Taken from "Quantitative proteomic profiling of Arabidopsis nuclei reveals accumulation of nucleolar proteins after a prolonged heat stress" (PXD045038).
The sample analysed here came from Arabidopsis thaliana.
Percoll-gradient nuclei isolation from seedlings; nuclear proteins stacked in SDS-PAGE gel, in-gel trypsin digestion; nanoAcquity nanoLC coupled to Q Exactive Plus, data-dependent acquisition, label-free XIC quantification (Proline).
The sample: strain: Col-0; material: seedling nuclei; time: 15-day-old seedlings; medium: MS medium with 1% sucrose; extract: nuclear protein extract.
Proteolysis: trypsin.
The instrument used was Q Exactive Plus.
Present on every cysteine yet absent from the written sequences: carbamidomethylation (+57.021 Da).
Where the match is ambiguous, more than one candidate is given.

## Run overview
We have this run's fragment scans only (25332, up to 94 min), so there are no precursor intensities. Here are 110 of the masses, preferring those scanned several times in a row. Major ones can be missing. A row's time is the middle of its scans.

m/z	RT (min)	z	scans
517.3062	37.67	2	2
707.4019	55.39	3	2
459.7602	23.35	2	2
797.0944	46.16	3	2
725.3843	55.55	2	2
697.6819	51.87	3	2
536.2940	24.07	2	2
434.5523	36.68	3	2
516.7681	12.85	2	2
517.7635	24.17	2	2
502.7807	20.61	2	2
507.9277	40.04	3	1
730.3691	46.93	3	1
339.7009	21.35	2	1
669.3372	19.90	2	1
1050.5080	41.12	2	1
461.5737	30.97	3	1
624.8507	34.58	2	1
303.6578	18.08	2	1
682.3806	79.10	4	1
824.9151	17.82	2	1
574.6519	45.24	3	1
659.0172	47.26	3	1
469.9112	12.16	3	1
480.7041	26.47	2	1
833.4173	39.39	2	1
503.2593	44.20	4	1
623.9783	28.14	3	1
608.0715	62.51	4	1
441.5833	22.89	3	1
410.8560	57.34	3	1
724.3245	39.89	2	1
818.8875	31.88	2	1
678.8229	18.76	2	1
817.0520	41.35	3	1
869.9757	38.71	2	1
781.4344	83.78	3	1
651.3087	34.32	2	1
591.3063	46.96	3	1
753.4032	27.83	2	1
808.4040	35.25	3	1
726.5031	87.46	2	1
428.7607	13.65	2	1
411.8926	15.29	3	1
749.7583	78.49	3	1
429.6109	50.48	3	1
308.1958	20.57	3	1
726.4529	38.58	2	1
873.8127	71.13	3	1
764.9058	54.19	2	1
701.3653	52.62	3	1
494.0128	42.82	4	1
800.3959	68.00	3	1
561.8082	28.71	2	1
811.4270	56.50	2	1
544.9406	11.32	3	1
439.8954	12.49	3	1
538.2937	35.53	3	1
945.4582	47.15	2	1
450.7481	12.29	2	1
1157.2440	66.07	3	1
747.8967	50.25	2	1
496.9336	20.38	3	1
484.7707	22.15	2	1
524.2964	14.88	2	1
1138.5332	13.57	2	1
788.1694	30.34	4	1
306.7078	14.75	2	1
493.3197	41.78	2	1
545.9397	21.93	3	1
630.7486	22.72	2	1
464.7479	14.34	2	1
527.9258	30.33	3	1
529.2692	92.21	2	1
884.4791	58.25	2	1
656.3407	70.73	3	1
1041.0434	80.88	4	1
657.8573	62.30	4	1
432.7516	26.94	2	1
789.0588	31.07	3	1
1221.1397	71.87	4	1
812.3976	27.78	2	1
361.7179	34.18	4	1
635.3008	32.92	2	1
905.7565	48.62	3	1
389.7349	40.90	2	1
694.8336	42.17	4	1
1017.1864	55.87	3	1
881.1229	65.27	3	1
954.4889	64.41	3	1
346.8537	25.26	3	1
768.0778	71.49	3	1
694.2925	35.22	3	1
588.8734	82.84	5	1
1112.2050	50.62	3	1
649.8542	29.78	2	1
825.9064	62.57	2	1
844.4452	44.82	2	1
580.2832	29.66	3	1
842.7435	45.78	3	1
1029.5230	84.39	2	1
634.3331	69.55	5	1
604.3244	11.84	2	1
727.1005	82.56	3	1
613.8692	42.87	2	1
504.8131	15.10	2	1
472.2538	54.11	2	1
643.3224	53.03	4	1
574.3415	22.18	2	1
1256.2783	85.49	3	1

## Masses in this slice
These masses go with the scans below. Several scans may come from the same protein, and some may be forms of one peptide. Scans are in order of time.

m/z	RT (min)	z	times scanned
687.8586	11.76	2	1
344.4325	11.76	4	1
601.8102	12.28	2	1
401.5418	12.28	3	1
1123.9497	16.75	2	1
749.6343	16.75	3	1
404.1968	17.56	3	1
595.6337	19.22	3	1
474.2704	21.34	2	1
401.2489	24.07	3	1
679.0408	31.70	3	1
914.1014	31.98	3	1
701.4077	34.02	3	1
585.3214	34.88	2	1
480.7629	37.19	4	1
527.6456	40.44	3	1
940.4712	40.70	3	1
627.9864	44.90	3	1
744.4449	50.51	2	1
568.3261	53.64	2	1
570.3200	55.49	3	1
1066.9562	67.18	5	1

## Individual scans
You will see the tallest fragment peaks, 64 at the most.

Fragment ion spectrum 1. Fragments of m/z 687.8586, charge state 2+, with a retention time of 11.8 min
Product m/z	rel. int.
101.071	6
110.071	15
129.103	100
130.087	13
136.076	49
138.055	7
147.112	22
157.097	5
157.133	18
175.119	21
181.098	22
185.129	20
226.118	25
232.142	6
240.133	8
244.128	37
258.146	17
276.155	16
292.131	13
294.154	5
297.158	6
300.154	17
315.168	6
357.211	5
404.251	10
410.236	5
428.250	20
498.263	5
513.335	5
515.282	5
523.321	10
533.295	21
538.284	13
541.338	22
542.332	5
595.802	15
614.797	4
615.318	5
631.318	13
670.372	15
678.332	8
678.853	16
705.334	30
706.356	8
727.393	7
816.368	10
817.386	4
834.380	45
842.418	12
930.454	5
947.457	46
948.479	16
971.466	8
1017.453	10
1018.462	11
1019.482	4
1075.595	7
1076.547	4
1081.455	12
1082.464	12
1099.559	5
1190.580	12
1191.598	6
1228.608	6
Possible sequences:
* LADKLEGDEKEK	99%
Assignments:
147.11  y1
276.16  y2
404.25  y3
533.30  y4
705.33  y6
834.38  y7
947.46  y8
538.28  y9²⁺
1190.58  y10
595.80  y10²⁺
631.32  y11²⁺
185.13  b2
300.15  b3
428.25  b4
541.34  b5
670.37  b6
727.39  b7
842.42  b8
971.47  b9
1099.56  b10
1228.61  b11
614.80  b11²⁺
129.10  y1-H2O
130.09  y1-NH3
258.15  y2-H2O
515.28  y4-H2O
816.37  y7-H2O
930.45  y8-NH3
410.24  b4-H2O
523.32  b5-H2O
157.13  a2
513.34  a5
678.85  precursor-H2O²⁺
244.13  internal-DK
315.17  internal-ADK
357.21  internal-DKL

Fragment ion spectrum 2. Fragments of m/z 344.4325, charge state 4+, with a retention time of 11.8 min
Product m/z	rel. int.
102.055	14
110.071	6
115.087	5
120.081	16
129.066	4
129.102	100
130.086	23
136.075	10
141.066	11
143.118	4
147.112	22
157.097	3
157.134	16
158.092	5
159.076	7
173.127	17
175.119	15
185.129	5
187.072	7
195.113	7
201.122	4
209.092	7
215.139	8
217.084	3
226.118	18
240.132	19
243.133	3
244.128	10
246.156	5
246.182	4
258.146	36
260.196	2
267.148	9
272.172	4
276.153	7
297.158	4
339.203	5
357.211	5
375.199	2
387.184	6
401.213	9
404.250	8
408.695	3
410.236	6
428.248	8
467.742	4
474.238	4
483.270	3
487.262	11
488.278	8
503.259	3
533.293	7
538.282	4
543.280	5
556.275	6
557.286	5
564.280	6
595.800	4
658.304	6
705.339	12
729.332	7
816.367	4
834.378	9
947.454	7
Same neutral mass as scan 1, in a different charge state and at about the same time. The peaks in common include that scan's y2, y3, y4, y6, y7, y8, y9²⁺ and y10²⁺.
Possible sequences:
* LADKLEGDEKEK	99%
Assignments:
147.11  y1
276.15  y2
404.25  y3
533.29  y4
267.15  y4²⁺
705.34  y6
834.38  y7
947.45  y8
474.24  y8²⁺
538.28  y9²⁺
595.80  y10²⁺
185.13  b2
428.25  b4
129.10  y1-H2O
130.09  y1-NH3
258.15  y2-H2O
816.37  y7-H2O
408.70  y7-H2O²⁺
410.24  b4-H2O
157.13  a2
357.21  internal-DKL
387.18  internal-EKE
102.06  imm. E

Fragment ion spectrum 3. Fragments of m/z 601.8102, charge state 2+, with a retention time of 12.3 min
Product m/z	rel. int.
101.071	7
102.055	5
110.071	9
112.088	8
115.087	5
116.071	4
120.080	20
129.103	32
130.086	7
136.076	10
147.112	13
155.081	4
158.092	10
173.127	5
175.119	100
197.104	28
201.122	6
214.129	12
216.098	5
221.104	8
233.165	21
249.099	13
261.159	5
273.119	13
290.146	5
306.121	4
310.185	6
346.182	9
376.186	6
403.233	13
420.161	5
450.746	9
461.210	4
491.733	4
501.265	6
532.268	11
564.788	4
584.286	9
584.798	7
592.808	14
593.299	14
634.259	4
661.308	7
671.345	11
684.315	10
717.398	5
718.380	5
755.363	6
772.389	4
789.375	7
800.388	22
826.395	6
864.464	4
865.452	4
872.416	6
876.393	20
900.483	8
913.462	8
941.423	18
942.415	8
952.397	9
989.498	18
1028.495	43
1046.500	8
Possible sequences:
* GRLSQEEIDR	99%
Assignments:
175.12  y1
290.15  y2
403.23  y3
532.27  y4
661.31  y5
789.38  y6
876.39  y7
989.50  y8
214.13  b2
671.35  b6
800.39  b7
913.46  b8
1028.50  b9
158.09  y1-NH3
273.12  y2-NH3
564.79  y9-NH3²⁺
197.10  b2-NH3
310.19  b3-NH3
772.39  a7
592.81  precursor-H2O²⁺
593.30  precursor-NH3²⁺
173.13  internal-LS-CO
201.12  internal-LS
216.10  internal-SQ
101.07  imm. Q
102.06  imm. E
112.09  imm. R-NH3

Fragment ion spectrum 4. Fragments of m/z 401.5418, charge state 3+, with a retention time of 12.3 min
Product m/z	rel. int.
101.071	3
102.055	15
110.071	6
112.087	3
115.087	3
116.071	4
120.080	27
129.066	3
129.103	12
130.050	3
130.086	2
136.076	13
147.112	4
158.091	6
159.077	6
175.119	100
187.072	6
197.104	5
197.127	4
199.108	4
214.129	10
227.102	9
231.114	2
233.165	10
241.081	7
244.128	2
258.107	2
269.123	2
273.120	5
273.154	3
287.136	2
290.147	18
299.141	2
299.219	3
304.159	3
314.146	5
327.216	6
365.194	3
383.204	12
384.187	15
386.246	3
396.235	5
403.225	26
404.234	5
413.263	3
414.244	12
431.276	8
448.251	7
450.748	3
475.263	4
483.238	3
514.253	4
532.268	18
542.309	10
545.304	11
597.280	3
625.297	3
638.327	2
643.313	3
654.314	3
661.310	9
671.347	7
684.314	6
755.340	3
Same neutral mass as scan 3, at another charge and at about the same time. Recurring here: that scan's b2, b6, y1, y2, y3, y4 and y5.
Possible sequences:
* GRLSQEEIDR	99%
Assignments:
175.12  y1
290.15  y2
403.23  y3
532.27  y4
661.31  y5
214.13  b2
327.22  b3
414.24  b4
542.31  b5
671.35  b6
158.09  y1-NH3
273.12  y2-NH3
514.25  y4-H2O
643.31  y5-H2O
197.10  b2-NH3
396.24  b4-H2O
654.31  b6-NH3
299.22  a3
258.11  internal-QE
101.07  imm. Q
102.06  imm. E
112.09  imm. R-NH3

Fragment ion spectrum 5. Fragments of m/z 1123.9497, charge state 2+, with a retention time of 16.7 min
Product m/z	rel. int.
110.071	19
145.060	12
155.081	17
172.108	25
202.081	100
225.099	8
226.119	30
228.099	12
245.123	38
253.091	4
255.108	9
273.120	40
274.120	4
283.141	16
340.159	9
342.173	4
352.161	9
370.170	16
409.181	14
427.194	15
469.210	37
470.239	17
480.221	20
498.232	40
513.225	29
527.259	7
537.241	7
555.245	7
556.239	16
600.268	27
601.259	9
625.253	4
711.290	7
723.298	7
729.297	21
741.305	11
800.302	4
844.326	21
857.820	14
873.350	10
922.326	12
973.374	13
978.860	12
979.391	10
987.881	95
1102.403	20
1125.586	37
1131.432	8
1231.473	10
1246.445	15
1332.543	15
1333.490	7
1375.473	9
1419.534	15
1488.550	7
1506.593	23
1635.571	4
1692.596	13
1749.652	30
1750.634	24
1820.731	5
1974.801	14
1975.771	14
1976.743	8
Possible sequences:
* SGGAPGAGGESSTEEEDESHDEL	99%
Assignments:
513.23  y4
600.27  y5
729.30  y6
844.33  y7
973.37  y8
1102.40  y9
1231.47  y10
1419.53  y12
1506.59  y13
1749.65  y16
1974.80  y19
987.88  y19²⁺
145.06  b2
202.08  b3
273.12  b4
370.17  b5
427.19  b6
498.23  b7
555.25  b8
741.31  b10
711.29  y6-H2O
1488.55  y13-H2O
255.11  b4-H2O
352.16  b5-H2O
409.18  b6-H2O
480.22  b7-H2O
537.24  b8-H2O
723.30  b10-H2O
245.12  a4
342.17  a5
527.26  a8
155.08  internal-PG
225.10  internal-SH
226.12  internal-GAP
253.09  internal-HD
283.14  internal-GGAP
340.16  internal-PGAGG
110.07  imm. H

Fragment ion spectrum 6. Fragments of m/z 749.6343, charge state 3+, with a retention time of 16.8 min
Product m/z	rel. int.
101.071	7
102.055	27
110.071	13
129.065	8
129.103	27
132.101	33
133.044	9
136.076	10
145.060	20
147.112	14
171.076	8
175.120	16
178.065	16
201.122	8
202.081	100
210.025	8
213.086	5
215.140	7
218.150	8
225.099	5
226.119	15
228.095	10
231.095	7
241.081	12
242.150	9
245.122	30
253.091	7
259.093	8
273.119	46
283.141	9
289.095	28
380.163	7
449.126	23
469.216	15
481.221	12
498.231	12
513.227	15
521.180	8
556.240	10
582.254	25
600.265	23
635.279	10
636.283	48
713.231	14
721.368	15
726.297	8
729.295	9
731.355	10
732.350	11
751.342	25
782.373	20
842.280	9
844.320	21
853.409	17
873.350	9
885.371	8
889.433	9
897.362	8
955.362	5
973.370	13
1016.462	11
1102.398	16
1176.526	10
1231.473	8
Same neutral mass as scan 5, in a different charge state and at about the same time. Shared peaks include that scan's b7, y4, y5, y6, y7, y8, y9 and y10.
Possible sequences:
* SGGAPGAGGESSTEEEDESHDEL	99%
Assignments:
132.10  y1
513.23  y4
600.27  y5
729.30  y6
844.32  y7
973.37  y8
1102.40  y9
1231.47  y10
145.06  b2
202.08  b3
273.12  b4
498.23  b7
582.25  y5-H2O
955.36  y8-H2O
897.36  b12-H2O
245.12  a4
226.12  internal-GAP
283.14  internal-GGAP
102.06  imm. E
110.07  imm. H

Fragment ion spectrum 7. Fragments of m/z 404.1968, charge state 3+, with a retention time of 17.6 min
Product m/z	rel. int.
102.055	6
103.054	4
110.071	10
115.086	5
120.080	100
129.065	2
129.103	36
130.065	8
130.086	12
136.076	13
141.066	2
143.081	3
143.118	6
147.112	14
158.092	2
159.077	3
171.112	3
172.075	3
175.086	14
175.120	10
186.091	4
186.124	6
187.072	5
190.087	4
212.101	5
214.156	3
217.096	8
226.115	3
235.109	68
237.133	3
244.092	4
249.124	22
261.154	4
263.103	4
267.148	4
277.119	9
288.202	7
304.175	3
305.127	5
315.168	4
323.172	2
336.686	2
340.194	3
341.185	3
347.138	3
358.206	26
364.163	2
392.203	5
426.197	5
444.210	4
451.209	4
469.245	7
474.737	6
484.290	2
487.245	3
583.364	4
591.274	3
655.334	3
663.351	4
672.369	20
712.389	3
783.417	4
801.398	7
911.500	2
Possible sequences:
* DFFEGKEPNK	99%
Assignments:
147.11  y1
261.15  y2
358.21  y3
487.25  y4
672.37  y6
336.69  y6²⁺
801.40  y7
474.74  y8²⁺
263.10  b2
129.10  y1-H2O
130.09  y1-NH3
340.19  y3-H2O
341.19  y3-NH3
469.25  y4-H2O
655.33  y6-NH3
392.20  y7-H2O²⁺
235.11  a2
159.08  internal-EG-CO
186.12  internal-GK
187.07  internal-EG
212.10  internal-PN
277.12  internal-FE
102.06  imm. E
120.08  imm. F

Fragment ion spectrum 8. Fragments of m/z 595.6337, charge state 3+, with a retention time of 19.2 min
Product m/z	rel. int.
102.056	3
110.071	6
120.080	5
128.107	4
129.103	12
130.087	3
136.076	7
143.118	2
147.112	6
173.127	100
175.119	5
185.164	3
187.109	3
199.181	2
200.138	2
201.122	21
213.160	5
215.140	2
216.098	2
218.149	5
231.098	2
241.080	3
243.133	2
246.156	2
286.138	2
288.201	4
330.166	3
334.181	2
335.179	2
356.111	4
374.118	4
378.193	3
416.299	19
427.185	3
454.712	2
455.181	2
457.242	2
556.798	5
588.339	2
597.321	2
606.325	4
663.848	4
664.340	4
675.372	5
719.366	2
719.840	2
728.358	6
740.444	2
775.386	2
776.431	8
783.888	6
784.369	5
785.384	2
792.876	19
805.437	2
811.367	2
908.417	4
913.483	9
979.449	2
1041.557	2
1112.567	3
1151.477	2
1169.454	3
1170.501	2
Possible sequences:
* SIEEDVAQHTSGDLRK	99%
Assignments:
147.11  y1
416.30  y3
588.34  y5
675.37  y6
776.43  y7
913.48  y8
457.24  y8²⁺
1041.56  y9
1112.57  y10
556.80  y10²⁺
606.33  y11²⁺
663.85  y12²⁺
728.36  y13²⁺
792.88  y14²⁺
201.12  b2
330.17  b3
129.10  y1-H2O
130.09  y1-NH3
200.14  y3-NH3²⁺
597.32  y11-H2O²⁺
719.37  y13-H2O²⁺
719.84  y13-NH3²⁺
783.89  y14-H2O²⁺
784.37  y14-NH3²⁺
811.37  b15-NH3²⁺
173.13  a2
215.14  internal-IE-CO
243.13  internal-IE
286.14  internal-DVA
374.12  internal-EED
102.06  imm. E
110.07  imm. H

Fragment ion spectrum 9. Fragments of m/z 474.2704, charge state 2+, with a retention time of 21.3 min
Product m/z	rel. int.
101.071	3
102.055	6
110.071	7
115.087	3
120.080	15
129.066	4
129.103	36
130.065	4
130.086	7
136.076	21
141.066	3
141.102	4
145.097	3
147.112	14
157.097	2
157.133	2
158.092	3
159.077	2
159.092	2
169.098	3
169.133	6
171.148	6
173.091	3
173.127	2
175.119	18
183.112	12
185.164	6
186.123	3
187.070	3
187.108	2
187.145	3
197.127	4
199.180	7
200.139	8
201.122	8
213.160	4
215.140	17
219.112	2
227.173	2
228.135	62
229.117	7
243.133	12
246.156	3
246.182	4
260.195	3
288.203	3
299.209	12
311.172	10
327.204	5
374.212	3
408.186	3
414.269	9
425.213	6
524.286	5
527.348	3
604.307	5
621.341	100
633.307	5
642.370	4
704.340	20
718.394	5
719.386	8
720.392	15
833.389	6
Possible sequences:
* AGVVPVSYR	99%
Assignments:
175.12  y1
425.21  y3
524.29  y4
621.34  y5
311.17  y5²⁺
720.39  y6
129.07  b2
228.14  b3
327.20  b4
158.09  y1-NH3
408.19  y3-NH3
604.31  y5-NH3
101.07  a2
200.14  a3
299.21  a4
129.10  internal-GV-CO
157.10  internal-GV
169.10  internal-VS-H2O
169.13  internal-VP-CO
187.11  internal-VS
197.13  internal-VP
136.08  imm. Y

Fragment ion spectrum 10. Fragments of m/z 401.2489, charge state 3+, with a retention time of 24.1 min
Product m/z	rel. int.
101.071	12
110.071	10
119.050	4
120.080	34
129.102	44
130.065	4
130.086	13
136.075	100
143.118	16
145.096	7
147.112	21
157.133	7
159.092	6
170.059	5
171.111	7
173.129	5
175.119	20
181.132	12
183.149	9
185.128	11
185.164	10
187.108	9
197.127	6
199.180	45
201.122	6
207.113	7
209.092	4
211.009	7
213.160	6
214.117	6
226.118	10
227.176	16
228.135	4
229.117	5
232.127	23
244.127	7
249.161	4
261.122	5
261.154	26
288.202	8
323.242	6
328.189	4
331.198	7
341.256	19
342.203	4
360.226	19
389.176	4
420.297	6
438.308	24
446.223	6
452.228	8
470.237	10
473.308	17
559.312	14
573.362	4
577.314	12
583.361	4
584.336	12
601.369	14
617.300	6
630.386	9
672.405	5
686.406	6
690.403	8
Possible sequences:
* KLVPYQIVNK	99%
Assignments:
147.11  y1
261.15  y2
360.23  y3
473.31  y4
341.26  b3
438.31  b4
601.37  b5
129.10  y1-H2O
130.09  y1-NH3
244.13  y2-NH3
323.24  b3-H2O
420.30  b4-H2O
583.36  b5-H2O
584.34  b5-NH3
101.07  imm. Q
136.08  imm. Y

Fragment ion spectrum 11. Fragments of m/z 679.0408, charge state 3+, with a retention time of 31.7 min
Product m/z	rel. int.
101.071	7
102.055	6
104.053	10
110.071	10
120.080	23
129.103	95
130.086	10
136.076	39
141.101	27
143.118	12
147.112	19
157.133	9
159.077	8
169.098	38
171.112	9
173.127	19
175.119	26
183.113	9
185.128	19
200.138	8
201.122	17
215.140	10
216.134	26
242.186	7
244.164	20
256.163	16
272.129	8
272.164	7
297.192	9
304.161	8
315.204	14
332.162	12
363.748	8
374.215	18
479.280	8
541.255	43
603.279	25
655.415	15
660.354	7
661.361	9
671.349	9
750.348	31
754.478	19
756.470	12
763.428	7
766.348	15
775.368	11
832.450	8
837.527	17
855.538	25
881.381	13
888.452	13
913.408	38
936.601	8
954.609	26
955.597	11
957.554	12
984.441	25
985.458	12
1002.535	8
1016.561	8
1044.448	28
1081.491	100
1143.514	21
Possible sequences:
* KIKDAVVTVPAYFNDAQR	99%
Assignments:
175.12  y1
374.22  y3
603.28  y5
750.35  y6
913.41  y7
984.44  y8
1081.49  y9
541.26  y9²⁺
242.19  b2
655.42  b6
754.48  b7
855.54  b8
954.61  b9
888.45  y16-H2O²⁺
837.53  b8-H2O
936.60  b9-H2O
141.10  internal-PA-CO
143.12  internal-AV-CO
169.10  internal-PA
171.11  internal-AV
173.13  internal-VT-CO
183.11  internal-VT-H2O
201.12  internal-VT
332.16  internal-PAY
101.07  imm. Q
120.08  imm. F
136.08  imm. Y

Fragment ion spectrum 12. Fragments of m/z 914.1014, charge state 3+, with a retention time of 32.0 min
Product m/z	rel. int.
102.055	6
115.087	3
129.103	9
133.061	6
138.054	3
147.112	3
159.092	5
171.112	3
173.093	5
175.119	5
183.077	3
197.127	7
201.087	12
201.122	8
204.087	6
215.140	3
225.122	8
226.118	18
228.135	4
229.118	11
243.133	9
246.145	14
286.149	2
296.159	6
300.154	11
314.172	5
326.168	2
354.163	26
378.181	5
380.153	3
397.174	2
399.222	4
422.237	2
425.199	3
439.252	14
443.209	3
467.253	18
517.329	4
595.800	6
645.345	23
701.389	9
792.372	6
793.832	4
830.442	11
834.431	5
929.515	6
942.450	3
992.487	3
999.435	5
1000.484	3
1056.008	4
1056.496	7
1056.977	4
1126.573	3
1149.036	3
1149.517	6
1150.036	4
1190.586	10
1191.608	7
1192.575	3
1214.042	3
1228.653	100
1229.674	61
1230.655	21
Possible sequences:
* EALEWLDENQNSEKEEYDEKLK with an M+1 precursor	40%
* EALEWLDEN[Deamidated]QNSEKEEYDEKLK	20%
* EALEWLDENQN[Deamidated]SEKEEYDEKLK	20%
* EALEWLDENQ[Deamidated]NSEKEEYDEKLK	5%
Assignments for the leading candidate:
147.11  y1
517.33  y4
999.44  y16²⁺
1056.01  y17²⁺
1149.04  y18²⁺
201.09  b2
314.17  b3
443.21  b4
129.10  y1-H2O
183.08  b2-H2O
296.16  b3-H2O
425.20  b4-H2O
102.06  a1
173.09  a2
159.09  imm. W

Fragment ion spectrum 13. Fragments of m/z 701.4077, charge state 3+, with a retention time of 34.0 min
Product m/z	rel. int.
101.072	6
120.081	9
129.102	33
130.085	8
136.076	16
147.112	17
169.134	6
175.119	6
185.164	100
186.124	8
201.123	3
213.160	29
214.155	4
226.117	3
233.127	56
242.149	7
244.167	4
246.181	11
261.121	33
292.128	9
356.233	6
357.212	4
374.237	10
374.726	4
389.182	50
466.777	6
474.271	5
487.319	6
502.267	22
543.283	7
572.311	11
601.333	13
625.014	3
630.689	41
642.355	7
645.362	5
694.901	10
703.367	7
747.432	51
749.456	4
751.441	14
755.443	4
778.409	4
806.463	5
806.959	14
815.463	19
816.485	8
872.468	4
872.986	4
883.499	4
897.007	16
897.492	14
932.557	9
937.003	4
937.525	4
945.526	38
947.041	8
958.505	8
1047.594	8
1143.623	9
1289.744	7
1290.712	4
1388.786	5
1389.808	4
Possible sequences:
* LVPYQIVNKDGKPYIQVK	99%
Assignments:
147.11  y1
246.18  y2
374.24  y3
487.32  y4
244.17  y4²⁺
747.43  y6
932.56  y8
466.78  y8²⁺
1047.59  y9
1289.74  y11
645.36  y11²⁺
1388.79  y12
694.90  y12²⁺
751.44  y13²⁺
815.46  y14²⁺
897.01  y15²⁺
945.53  y16²⁺
630.69  y16³⁺
213.16  b2
601.33  b5
129.10  y1-H2O
130.09  y1-NH3
357.21  y3-NH3
806.46  y14-H2O²⁺
806.96  y14-NH3²⁺
937.00  y16-NH3²⁺
185.16  a2
186.12  internal-GK
214.16  internal-QI-CO
233.13  internal-PY-CO
242.15  internal-QI
261.12  internal-PY
292.13  internal-YQ
389.18  internal-PYQ
502.27  internal-PYQI
101.07  imm. Q
136.08  imm. Y

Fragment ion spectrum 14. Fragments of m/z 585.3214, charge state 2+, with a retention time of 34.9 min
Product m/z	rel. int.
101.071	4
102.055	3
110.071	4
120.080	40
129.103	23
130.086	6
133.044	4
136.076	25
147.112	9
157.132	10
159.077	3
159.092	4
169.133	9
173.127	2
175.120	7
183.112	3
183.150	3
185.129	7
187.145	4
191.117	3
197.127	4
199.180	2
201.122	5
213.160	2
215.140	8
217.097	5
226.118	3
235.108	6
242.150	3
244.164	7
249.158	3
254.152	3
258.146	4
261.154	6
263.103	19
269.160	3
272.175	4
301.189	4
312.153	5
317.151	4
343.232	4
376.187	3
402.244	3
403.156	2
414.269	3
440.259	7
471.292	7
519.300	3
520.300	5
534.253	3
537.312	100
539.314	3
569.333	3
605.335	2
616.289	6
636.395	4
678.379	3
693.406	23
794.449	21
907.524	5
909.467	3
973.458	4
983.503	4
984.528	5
Possible sequences:
* FDLTGVPPAPR	99%
Assignments:
175.12  y1
272.18  y2
440.26  y4
537.31  y5
269.16  y5²⁺
636.40  y6
693.41  y7
794.45  y8
907.52  y9
263.10  b2
376.19  b3
534.25  b5
235.11  a2
159.08  internal-TG
169.13  internal-VP-CO
187.15  internal-LT-CO
197.13  internal-VP
215.14  internal-LT
258.15  internal-TGV
120.08  imm. F

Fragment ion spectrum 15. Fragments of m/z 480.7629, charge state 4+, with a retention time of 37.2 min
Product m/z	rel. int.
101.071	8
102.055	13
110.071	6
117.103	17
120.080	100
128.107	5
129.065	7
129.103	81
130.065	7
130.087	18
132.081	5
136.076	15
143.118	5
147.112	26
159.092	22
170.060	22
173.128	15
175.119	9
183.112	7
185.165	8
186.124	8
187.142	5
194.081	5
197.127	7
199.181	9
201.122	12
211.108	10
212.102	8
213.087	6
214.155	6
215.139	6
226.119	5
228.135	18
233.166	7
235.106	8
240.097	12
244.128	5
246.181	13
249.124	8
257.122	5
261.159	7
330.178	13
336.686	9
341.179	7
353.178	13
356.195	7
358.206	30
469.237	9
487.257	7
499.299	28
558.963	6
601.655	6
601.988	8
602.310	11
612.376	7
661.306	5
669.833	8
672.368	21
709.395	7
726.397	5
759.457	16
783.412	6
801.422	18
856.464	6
Relative to scan 7, this peptide measures about 709.45 Da heavier. The peaks in common include that scan's y1, y2, y3, y4, y6 and y6²⁺.
Possible sequences:
* VQQLLKDFFEGKEPNK	99%
Assignments:
147.11  y1
261.16  y2
358.21  y3
487.26  y4
244.13  y4²⁺
672.37  y6
336.69  y6²⁺
801.42  y7
669.83  y11²⁺
228.14  b2
356.20  b3
129.10  y1-H2O
130.09  y1-NH3
341.18  y3-NH3
469.24  y4-H2O
783.41  y7-H2O
211.11  b2-NH3
101.07  imm. Q
102.06  imm. E
120.08  imm. F

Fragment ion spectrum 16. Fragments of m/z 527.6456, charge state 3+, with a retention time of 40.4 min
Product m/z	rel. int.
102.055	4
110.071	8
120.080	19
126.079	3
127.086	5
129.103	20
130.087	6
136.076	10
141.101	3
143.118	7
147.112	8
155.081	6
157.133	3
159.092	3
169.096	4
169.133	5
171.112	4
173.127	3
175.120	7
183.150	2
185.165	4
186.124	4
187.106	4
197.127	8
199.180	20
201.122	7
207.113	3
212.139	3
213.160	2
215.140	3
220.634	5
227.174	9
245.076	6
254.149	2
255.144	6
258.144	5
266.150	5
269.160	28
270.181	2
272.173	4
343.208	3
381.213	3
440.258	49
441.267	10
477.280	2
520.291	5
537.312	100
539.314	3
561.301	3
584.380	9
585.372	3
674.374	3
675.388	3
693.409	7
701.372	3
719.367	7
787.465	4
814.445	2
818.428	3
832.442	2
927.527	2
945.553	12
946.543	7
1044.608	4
Compared with scan 14, the neutral mass is about 411.29 Da heavier. Shared peaks include scan 14's y1, y2, y4, y5, y5²⁺ and y7. Shifted by that mass: that scan's b2 to 674.37 (b6 here), b3 to 787.47 (b7 here), b5 to 945.55 (b9 here).
Possible sequences:
* LLGKFDLTGVPPAPR	99%
Assignments:
175.12  y1
272.17  y2
343.21  y3
440.26  y4
220.63  y4²⁺
537.31  y5
269.16  y5²⁺
693.41  y7
227.17  b2
674.37  b6
787.47  b7
945.55  b9
1044.61  b10
255.14  y2-NH3
520.29  y5-NH3
927.53  b9-H2O
199.18  a2
141.10  internal-PA-CO
143.12  internal-LG-CO
169.10  internal-PA
169.13  internal-VP-CO
171.11  internal-LG
186.12  internal-GK
197.13  internal-VP
215.14  internal-LT
254.15  internal-GVP
258.14  internal-TGV
266.15  internal-PPA
120.08  imm. F

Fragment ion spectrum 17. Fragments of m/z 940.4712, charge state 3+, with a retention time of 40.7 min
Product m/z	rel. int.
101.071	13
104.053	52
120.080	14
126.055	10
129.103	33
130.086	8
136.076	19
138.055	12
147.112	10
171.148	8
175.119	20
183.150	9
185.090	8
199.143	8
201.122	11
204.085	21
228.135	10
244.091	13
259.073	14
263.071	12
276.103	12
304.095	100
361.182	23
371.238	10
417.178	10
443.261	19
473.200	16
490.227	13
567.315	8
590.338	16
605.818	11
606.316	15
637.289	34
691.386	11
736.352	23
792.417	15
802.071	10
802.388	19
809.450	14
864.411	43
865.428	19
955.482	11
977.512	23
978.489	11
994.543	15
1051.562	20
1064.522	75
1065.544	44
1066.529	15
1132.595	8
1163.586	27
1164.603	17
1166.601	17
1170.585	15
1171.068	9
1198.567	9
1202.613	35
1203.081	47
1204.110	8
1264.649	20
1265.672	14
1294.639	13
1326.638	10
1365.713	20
Possible sequences:
* KSQVFTTYQDQQTTVSIQVFEGER	99%
Assignments:
175.12  y1
361.18  y3
490.23  y4
637.29  y5
736.35  y6
864.41  y7
977.51  y8
1064.52  y9
1163.59  y10
1264.65  y11
1365.71  y12
443.26  b4
590.34  b5
691.39  b6
792.42  b7
955.48  b8
1198.57  b10
1326.64  b11
978.49  b17²⁺
473.20  y4-NH3
1065.54  b9-H2O
1066.53  b9-NH3
201.12  internal-TV
228.14  internal-QV
244.09  internal-QD
101.07  imm. Q
120.08  imm. F
136.08  imm. Y

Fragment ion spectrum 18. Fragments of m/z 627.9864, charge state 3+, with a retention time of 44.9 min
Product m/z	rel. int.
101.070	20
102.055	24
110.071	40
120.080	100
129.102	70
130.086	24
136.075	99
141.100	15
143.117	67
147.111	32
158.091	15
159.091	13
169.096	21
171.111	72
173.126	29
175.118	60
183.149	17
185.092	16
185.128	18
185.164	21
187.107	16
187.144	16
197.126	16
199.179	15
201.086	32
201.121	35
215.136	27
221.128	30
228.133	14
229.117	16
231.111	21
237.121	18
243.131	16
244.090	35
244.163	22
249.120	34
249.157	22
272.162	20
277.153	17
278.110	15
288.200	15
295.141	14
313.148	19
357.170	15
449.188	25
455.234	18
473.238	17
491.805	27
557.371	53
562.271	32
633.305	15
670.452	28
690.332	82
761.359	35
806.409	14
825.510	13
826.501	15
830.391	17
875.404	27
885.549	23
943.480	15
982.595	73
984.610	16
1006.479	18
Possible sequences:
* SSSLVGVITYNAGALNCR	90%
Assignments:
175.12  y1
449.19  y3
562.27  y4
633.31  y5
690.33  y6
761.36  y7
875.40  y8
158.09  y1-NH3
244.09  b3-H2O
357.17  b4-H2O
136.08  imm. Y

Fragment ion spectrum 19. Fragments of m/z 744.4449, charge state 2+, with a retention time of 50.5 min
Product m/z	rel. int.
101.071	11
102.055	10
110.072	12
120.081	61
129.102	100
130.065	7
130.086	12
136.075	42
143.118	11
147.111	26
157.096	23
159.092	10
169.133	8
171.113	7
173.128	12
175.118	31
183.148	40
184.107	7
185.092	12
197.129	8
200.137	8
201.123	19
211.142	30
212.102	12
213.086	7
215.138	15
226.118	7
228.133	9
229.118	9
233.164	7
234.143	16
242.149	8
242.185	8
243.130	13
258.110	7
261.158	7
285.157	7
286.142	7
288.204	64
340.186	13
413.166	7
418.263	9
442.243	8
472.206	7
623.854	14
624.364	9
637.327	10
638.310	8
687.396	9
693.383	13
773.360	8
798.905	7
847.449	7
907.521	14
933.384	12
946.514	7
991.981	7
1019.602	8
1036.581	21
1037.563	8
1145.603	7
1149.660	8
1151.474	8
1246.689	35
Possible sequences:
* KLPLETIYLEIR	99%
Assignments:
175.12  y1
288.20  y2
693.38  y5
907.52  y7
1036.58  y8
1149.66  y9
1246.69  y10
623.85  y10²⁺
242.19  b2
340.19  internal-PLE
102.06  imm. E
136.08  imm. Y

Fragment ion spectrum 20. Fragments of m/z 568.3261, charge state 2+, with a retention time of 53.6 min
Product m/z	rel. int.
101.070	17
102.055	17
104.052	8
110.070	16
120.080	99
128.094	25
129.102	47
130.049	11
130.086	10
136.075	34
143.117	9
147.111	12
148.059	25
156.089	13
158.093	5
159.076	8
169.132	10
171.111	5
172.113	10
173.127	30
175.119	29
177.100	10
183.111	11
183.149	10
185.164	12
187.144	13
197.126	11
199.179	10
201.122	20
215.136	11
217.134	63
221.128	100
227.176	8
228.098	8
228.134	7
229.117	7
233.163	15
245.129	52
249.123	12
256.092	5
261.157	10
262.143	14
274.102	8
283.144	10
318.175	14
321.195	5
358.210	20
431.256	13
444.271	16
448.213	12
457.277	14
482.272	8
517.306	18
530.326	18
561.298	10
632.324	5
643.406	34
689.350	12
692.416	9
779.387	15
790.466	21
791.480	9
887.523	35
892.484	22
Possible sequences:
* TFPFIVLGNK	90%
Assignments:
147.11  y1
261.16  y2
318.18  y3
431.26  y4
530.33  y5
643.41  y6
790.47  y7
887.52  y8
444.27  y8²⁺
249.12  b2
129.10  y1-H2O
130.09  y1-NH3
221.13  a2
358.21  internal-PFI
457.28  internal-PFIV
120.08  imm. F

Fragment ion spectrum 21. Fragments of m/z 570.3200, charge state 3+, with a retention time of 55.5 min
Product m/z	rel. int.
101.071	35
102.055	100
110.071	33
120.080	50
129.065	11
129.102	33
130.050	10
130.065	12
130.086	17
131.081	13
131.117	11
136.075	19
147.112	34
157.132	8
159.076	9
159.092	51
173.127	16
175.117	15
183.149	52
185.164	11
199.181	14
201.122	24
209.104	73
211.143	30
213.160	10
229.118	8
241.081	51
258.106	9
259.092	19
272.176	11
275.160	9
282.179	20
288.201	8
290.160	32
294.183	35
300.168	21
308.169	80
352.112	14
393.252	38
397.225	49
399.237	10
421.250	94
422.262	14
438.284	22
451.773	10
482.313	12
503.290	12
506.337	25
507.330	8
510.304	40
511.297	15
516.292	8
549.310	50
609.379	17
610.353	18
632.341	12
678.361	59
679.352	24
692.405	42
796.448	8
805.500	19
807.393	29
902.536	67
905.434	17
Possible sequences:
* HAVIQEEPLWIVFK	99%
Assignments:
147.11  y1
294.18  y2
393.25  y3
506.34  y4
692.41  y5
805.50  y6
902.54  y7
451.77  y7²⁺
516.29  y8²⁺
209.10  b2
308.17  b3
421.25  b4
549.31  b5
275.16  b5²⁺
678.36  b6
807.39  b7
129.10  y1-H2O
130.09  y1-NH3
290.16  b3-H2O
183.15  internal-PL-CO
185.16  internal-VI-CO
211.14  internal-PL
213.16  internal-VI
241.08  internal-EE-H2O
258.11  internal-QE
259.09  internal-EE
272.18  internal-LW-CO
300.17  internal-LW
399.24  internal-WIV
510.30  internal-PLWI
101.07  imm. Q
102.06  imm. E
110.07  imm. H
120.08  imm. F
159.09  imm. W

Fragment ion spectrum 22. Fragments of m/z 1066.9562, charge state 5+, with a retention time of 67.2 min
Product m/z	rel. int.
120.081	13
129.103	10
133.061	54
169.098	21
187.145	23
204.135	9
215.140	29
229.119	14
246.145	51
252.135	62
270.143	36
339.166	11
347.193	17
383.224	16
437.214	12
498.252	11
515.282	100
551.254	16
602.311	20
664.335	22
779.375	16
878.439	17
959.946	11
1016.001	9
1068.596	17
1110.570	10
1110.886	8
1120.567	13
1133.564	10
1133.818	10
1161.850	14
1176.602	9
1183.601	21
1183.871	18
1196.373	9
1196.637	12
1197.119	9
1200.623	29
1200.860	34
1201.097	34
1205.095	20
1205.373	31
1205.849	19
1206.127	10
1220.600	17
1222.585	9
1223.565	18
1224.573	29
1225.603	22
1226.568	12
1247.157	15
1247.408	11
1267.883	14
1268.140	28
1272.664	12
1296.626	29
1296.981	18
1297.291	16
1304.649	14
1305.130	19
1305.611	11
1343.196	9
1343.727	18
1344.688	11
Possible sequences: unassigned

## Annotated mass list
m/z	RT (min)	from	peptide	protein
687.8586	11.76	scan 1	LADKLEGDEKEK	BIP2 (or a close relative)
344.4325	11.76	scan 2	LADKLEGDEKEK	BIP2 (or a close relative)
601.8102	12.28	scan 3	GRLSQEEIDR	BIP2 (or a close relative)
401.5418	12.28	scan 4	GRLSQEEIDR	BIP2 (or a close relative)
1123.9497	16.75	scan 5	SGGAPGAGGESSTEEEDESHDEL	BIP2
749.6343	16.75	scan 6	SGGAPGAGGESSTEEEDESHDEL	BIP2
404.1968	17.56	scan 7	DFFEGKEPNK	BIP2 (or a close relative)
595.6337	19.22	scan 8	SIEEDVAQHTSGDLRK	ANN2
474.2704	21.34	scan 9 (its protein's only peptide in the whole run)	AGVVPVSYR	EXPA15 (rests on one peptide)
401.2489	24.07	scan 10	KLVPYQIVNK	BIP2 (or a close relative)
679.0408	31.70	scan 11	KIKDAVVTVPAYFNDAQR	BIP2 (or a close relative)
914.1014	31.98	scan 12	EALEWLDENQNSEKEEYDEKLK with an M+1 precursor (uncertain)	BIP2 (or a close relative)
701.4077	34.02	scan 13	LVPYQIVNKDGKPYIQVK	BIP2 (or a close relative)
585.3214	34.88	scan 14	FDLTGVPPAPR	BIP2
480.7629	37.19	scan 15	VQQLLKDFFEGKEPNK	BIP2 (or a close relative)
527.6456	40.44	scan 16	LLGKFDLTGVPPAPR	BIP2
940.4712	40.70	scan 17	KSQVFTTYQDQQTTVSIQVFEGER	BIP2 (or a close relative)
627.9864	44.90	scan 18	SSSLVGVITYNAGALNCR	At5g48900
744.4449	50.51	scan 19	KLPLETIYLEIR	At2g05830
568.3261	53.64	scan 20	TFPFIVLGNK	RABG3A
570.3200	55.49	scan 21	HAVIQEEPLWIVFK	At5g48900 (or a close relative)
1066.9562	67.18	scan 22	unknown	-

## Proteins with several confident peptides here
- Scans 1, 2, 3, 4, 5, 6, 7, 10, 11, 12, 13, 14, 15, 16 and 17: 12 peptides of Heat shock 70 kDa protein BIP2 (BIP2, Q39043). These scans cover residues 119-137, 170-187, 377-392, 455-478, 486-500, 539-548, 590-601, 608-629 and 646-668 of its 668 residues. 9 of the peptides could also come from a close relative.
- Scans 18 and 21: 2 peptides of Probable pectate lyase 20 (At5g48900, Q93WF1). These scans cover residues 128-141 and 395-412 of its 417 residues. 1 of the peptides could also come from a close relative.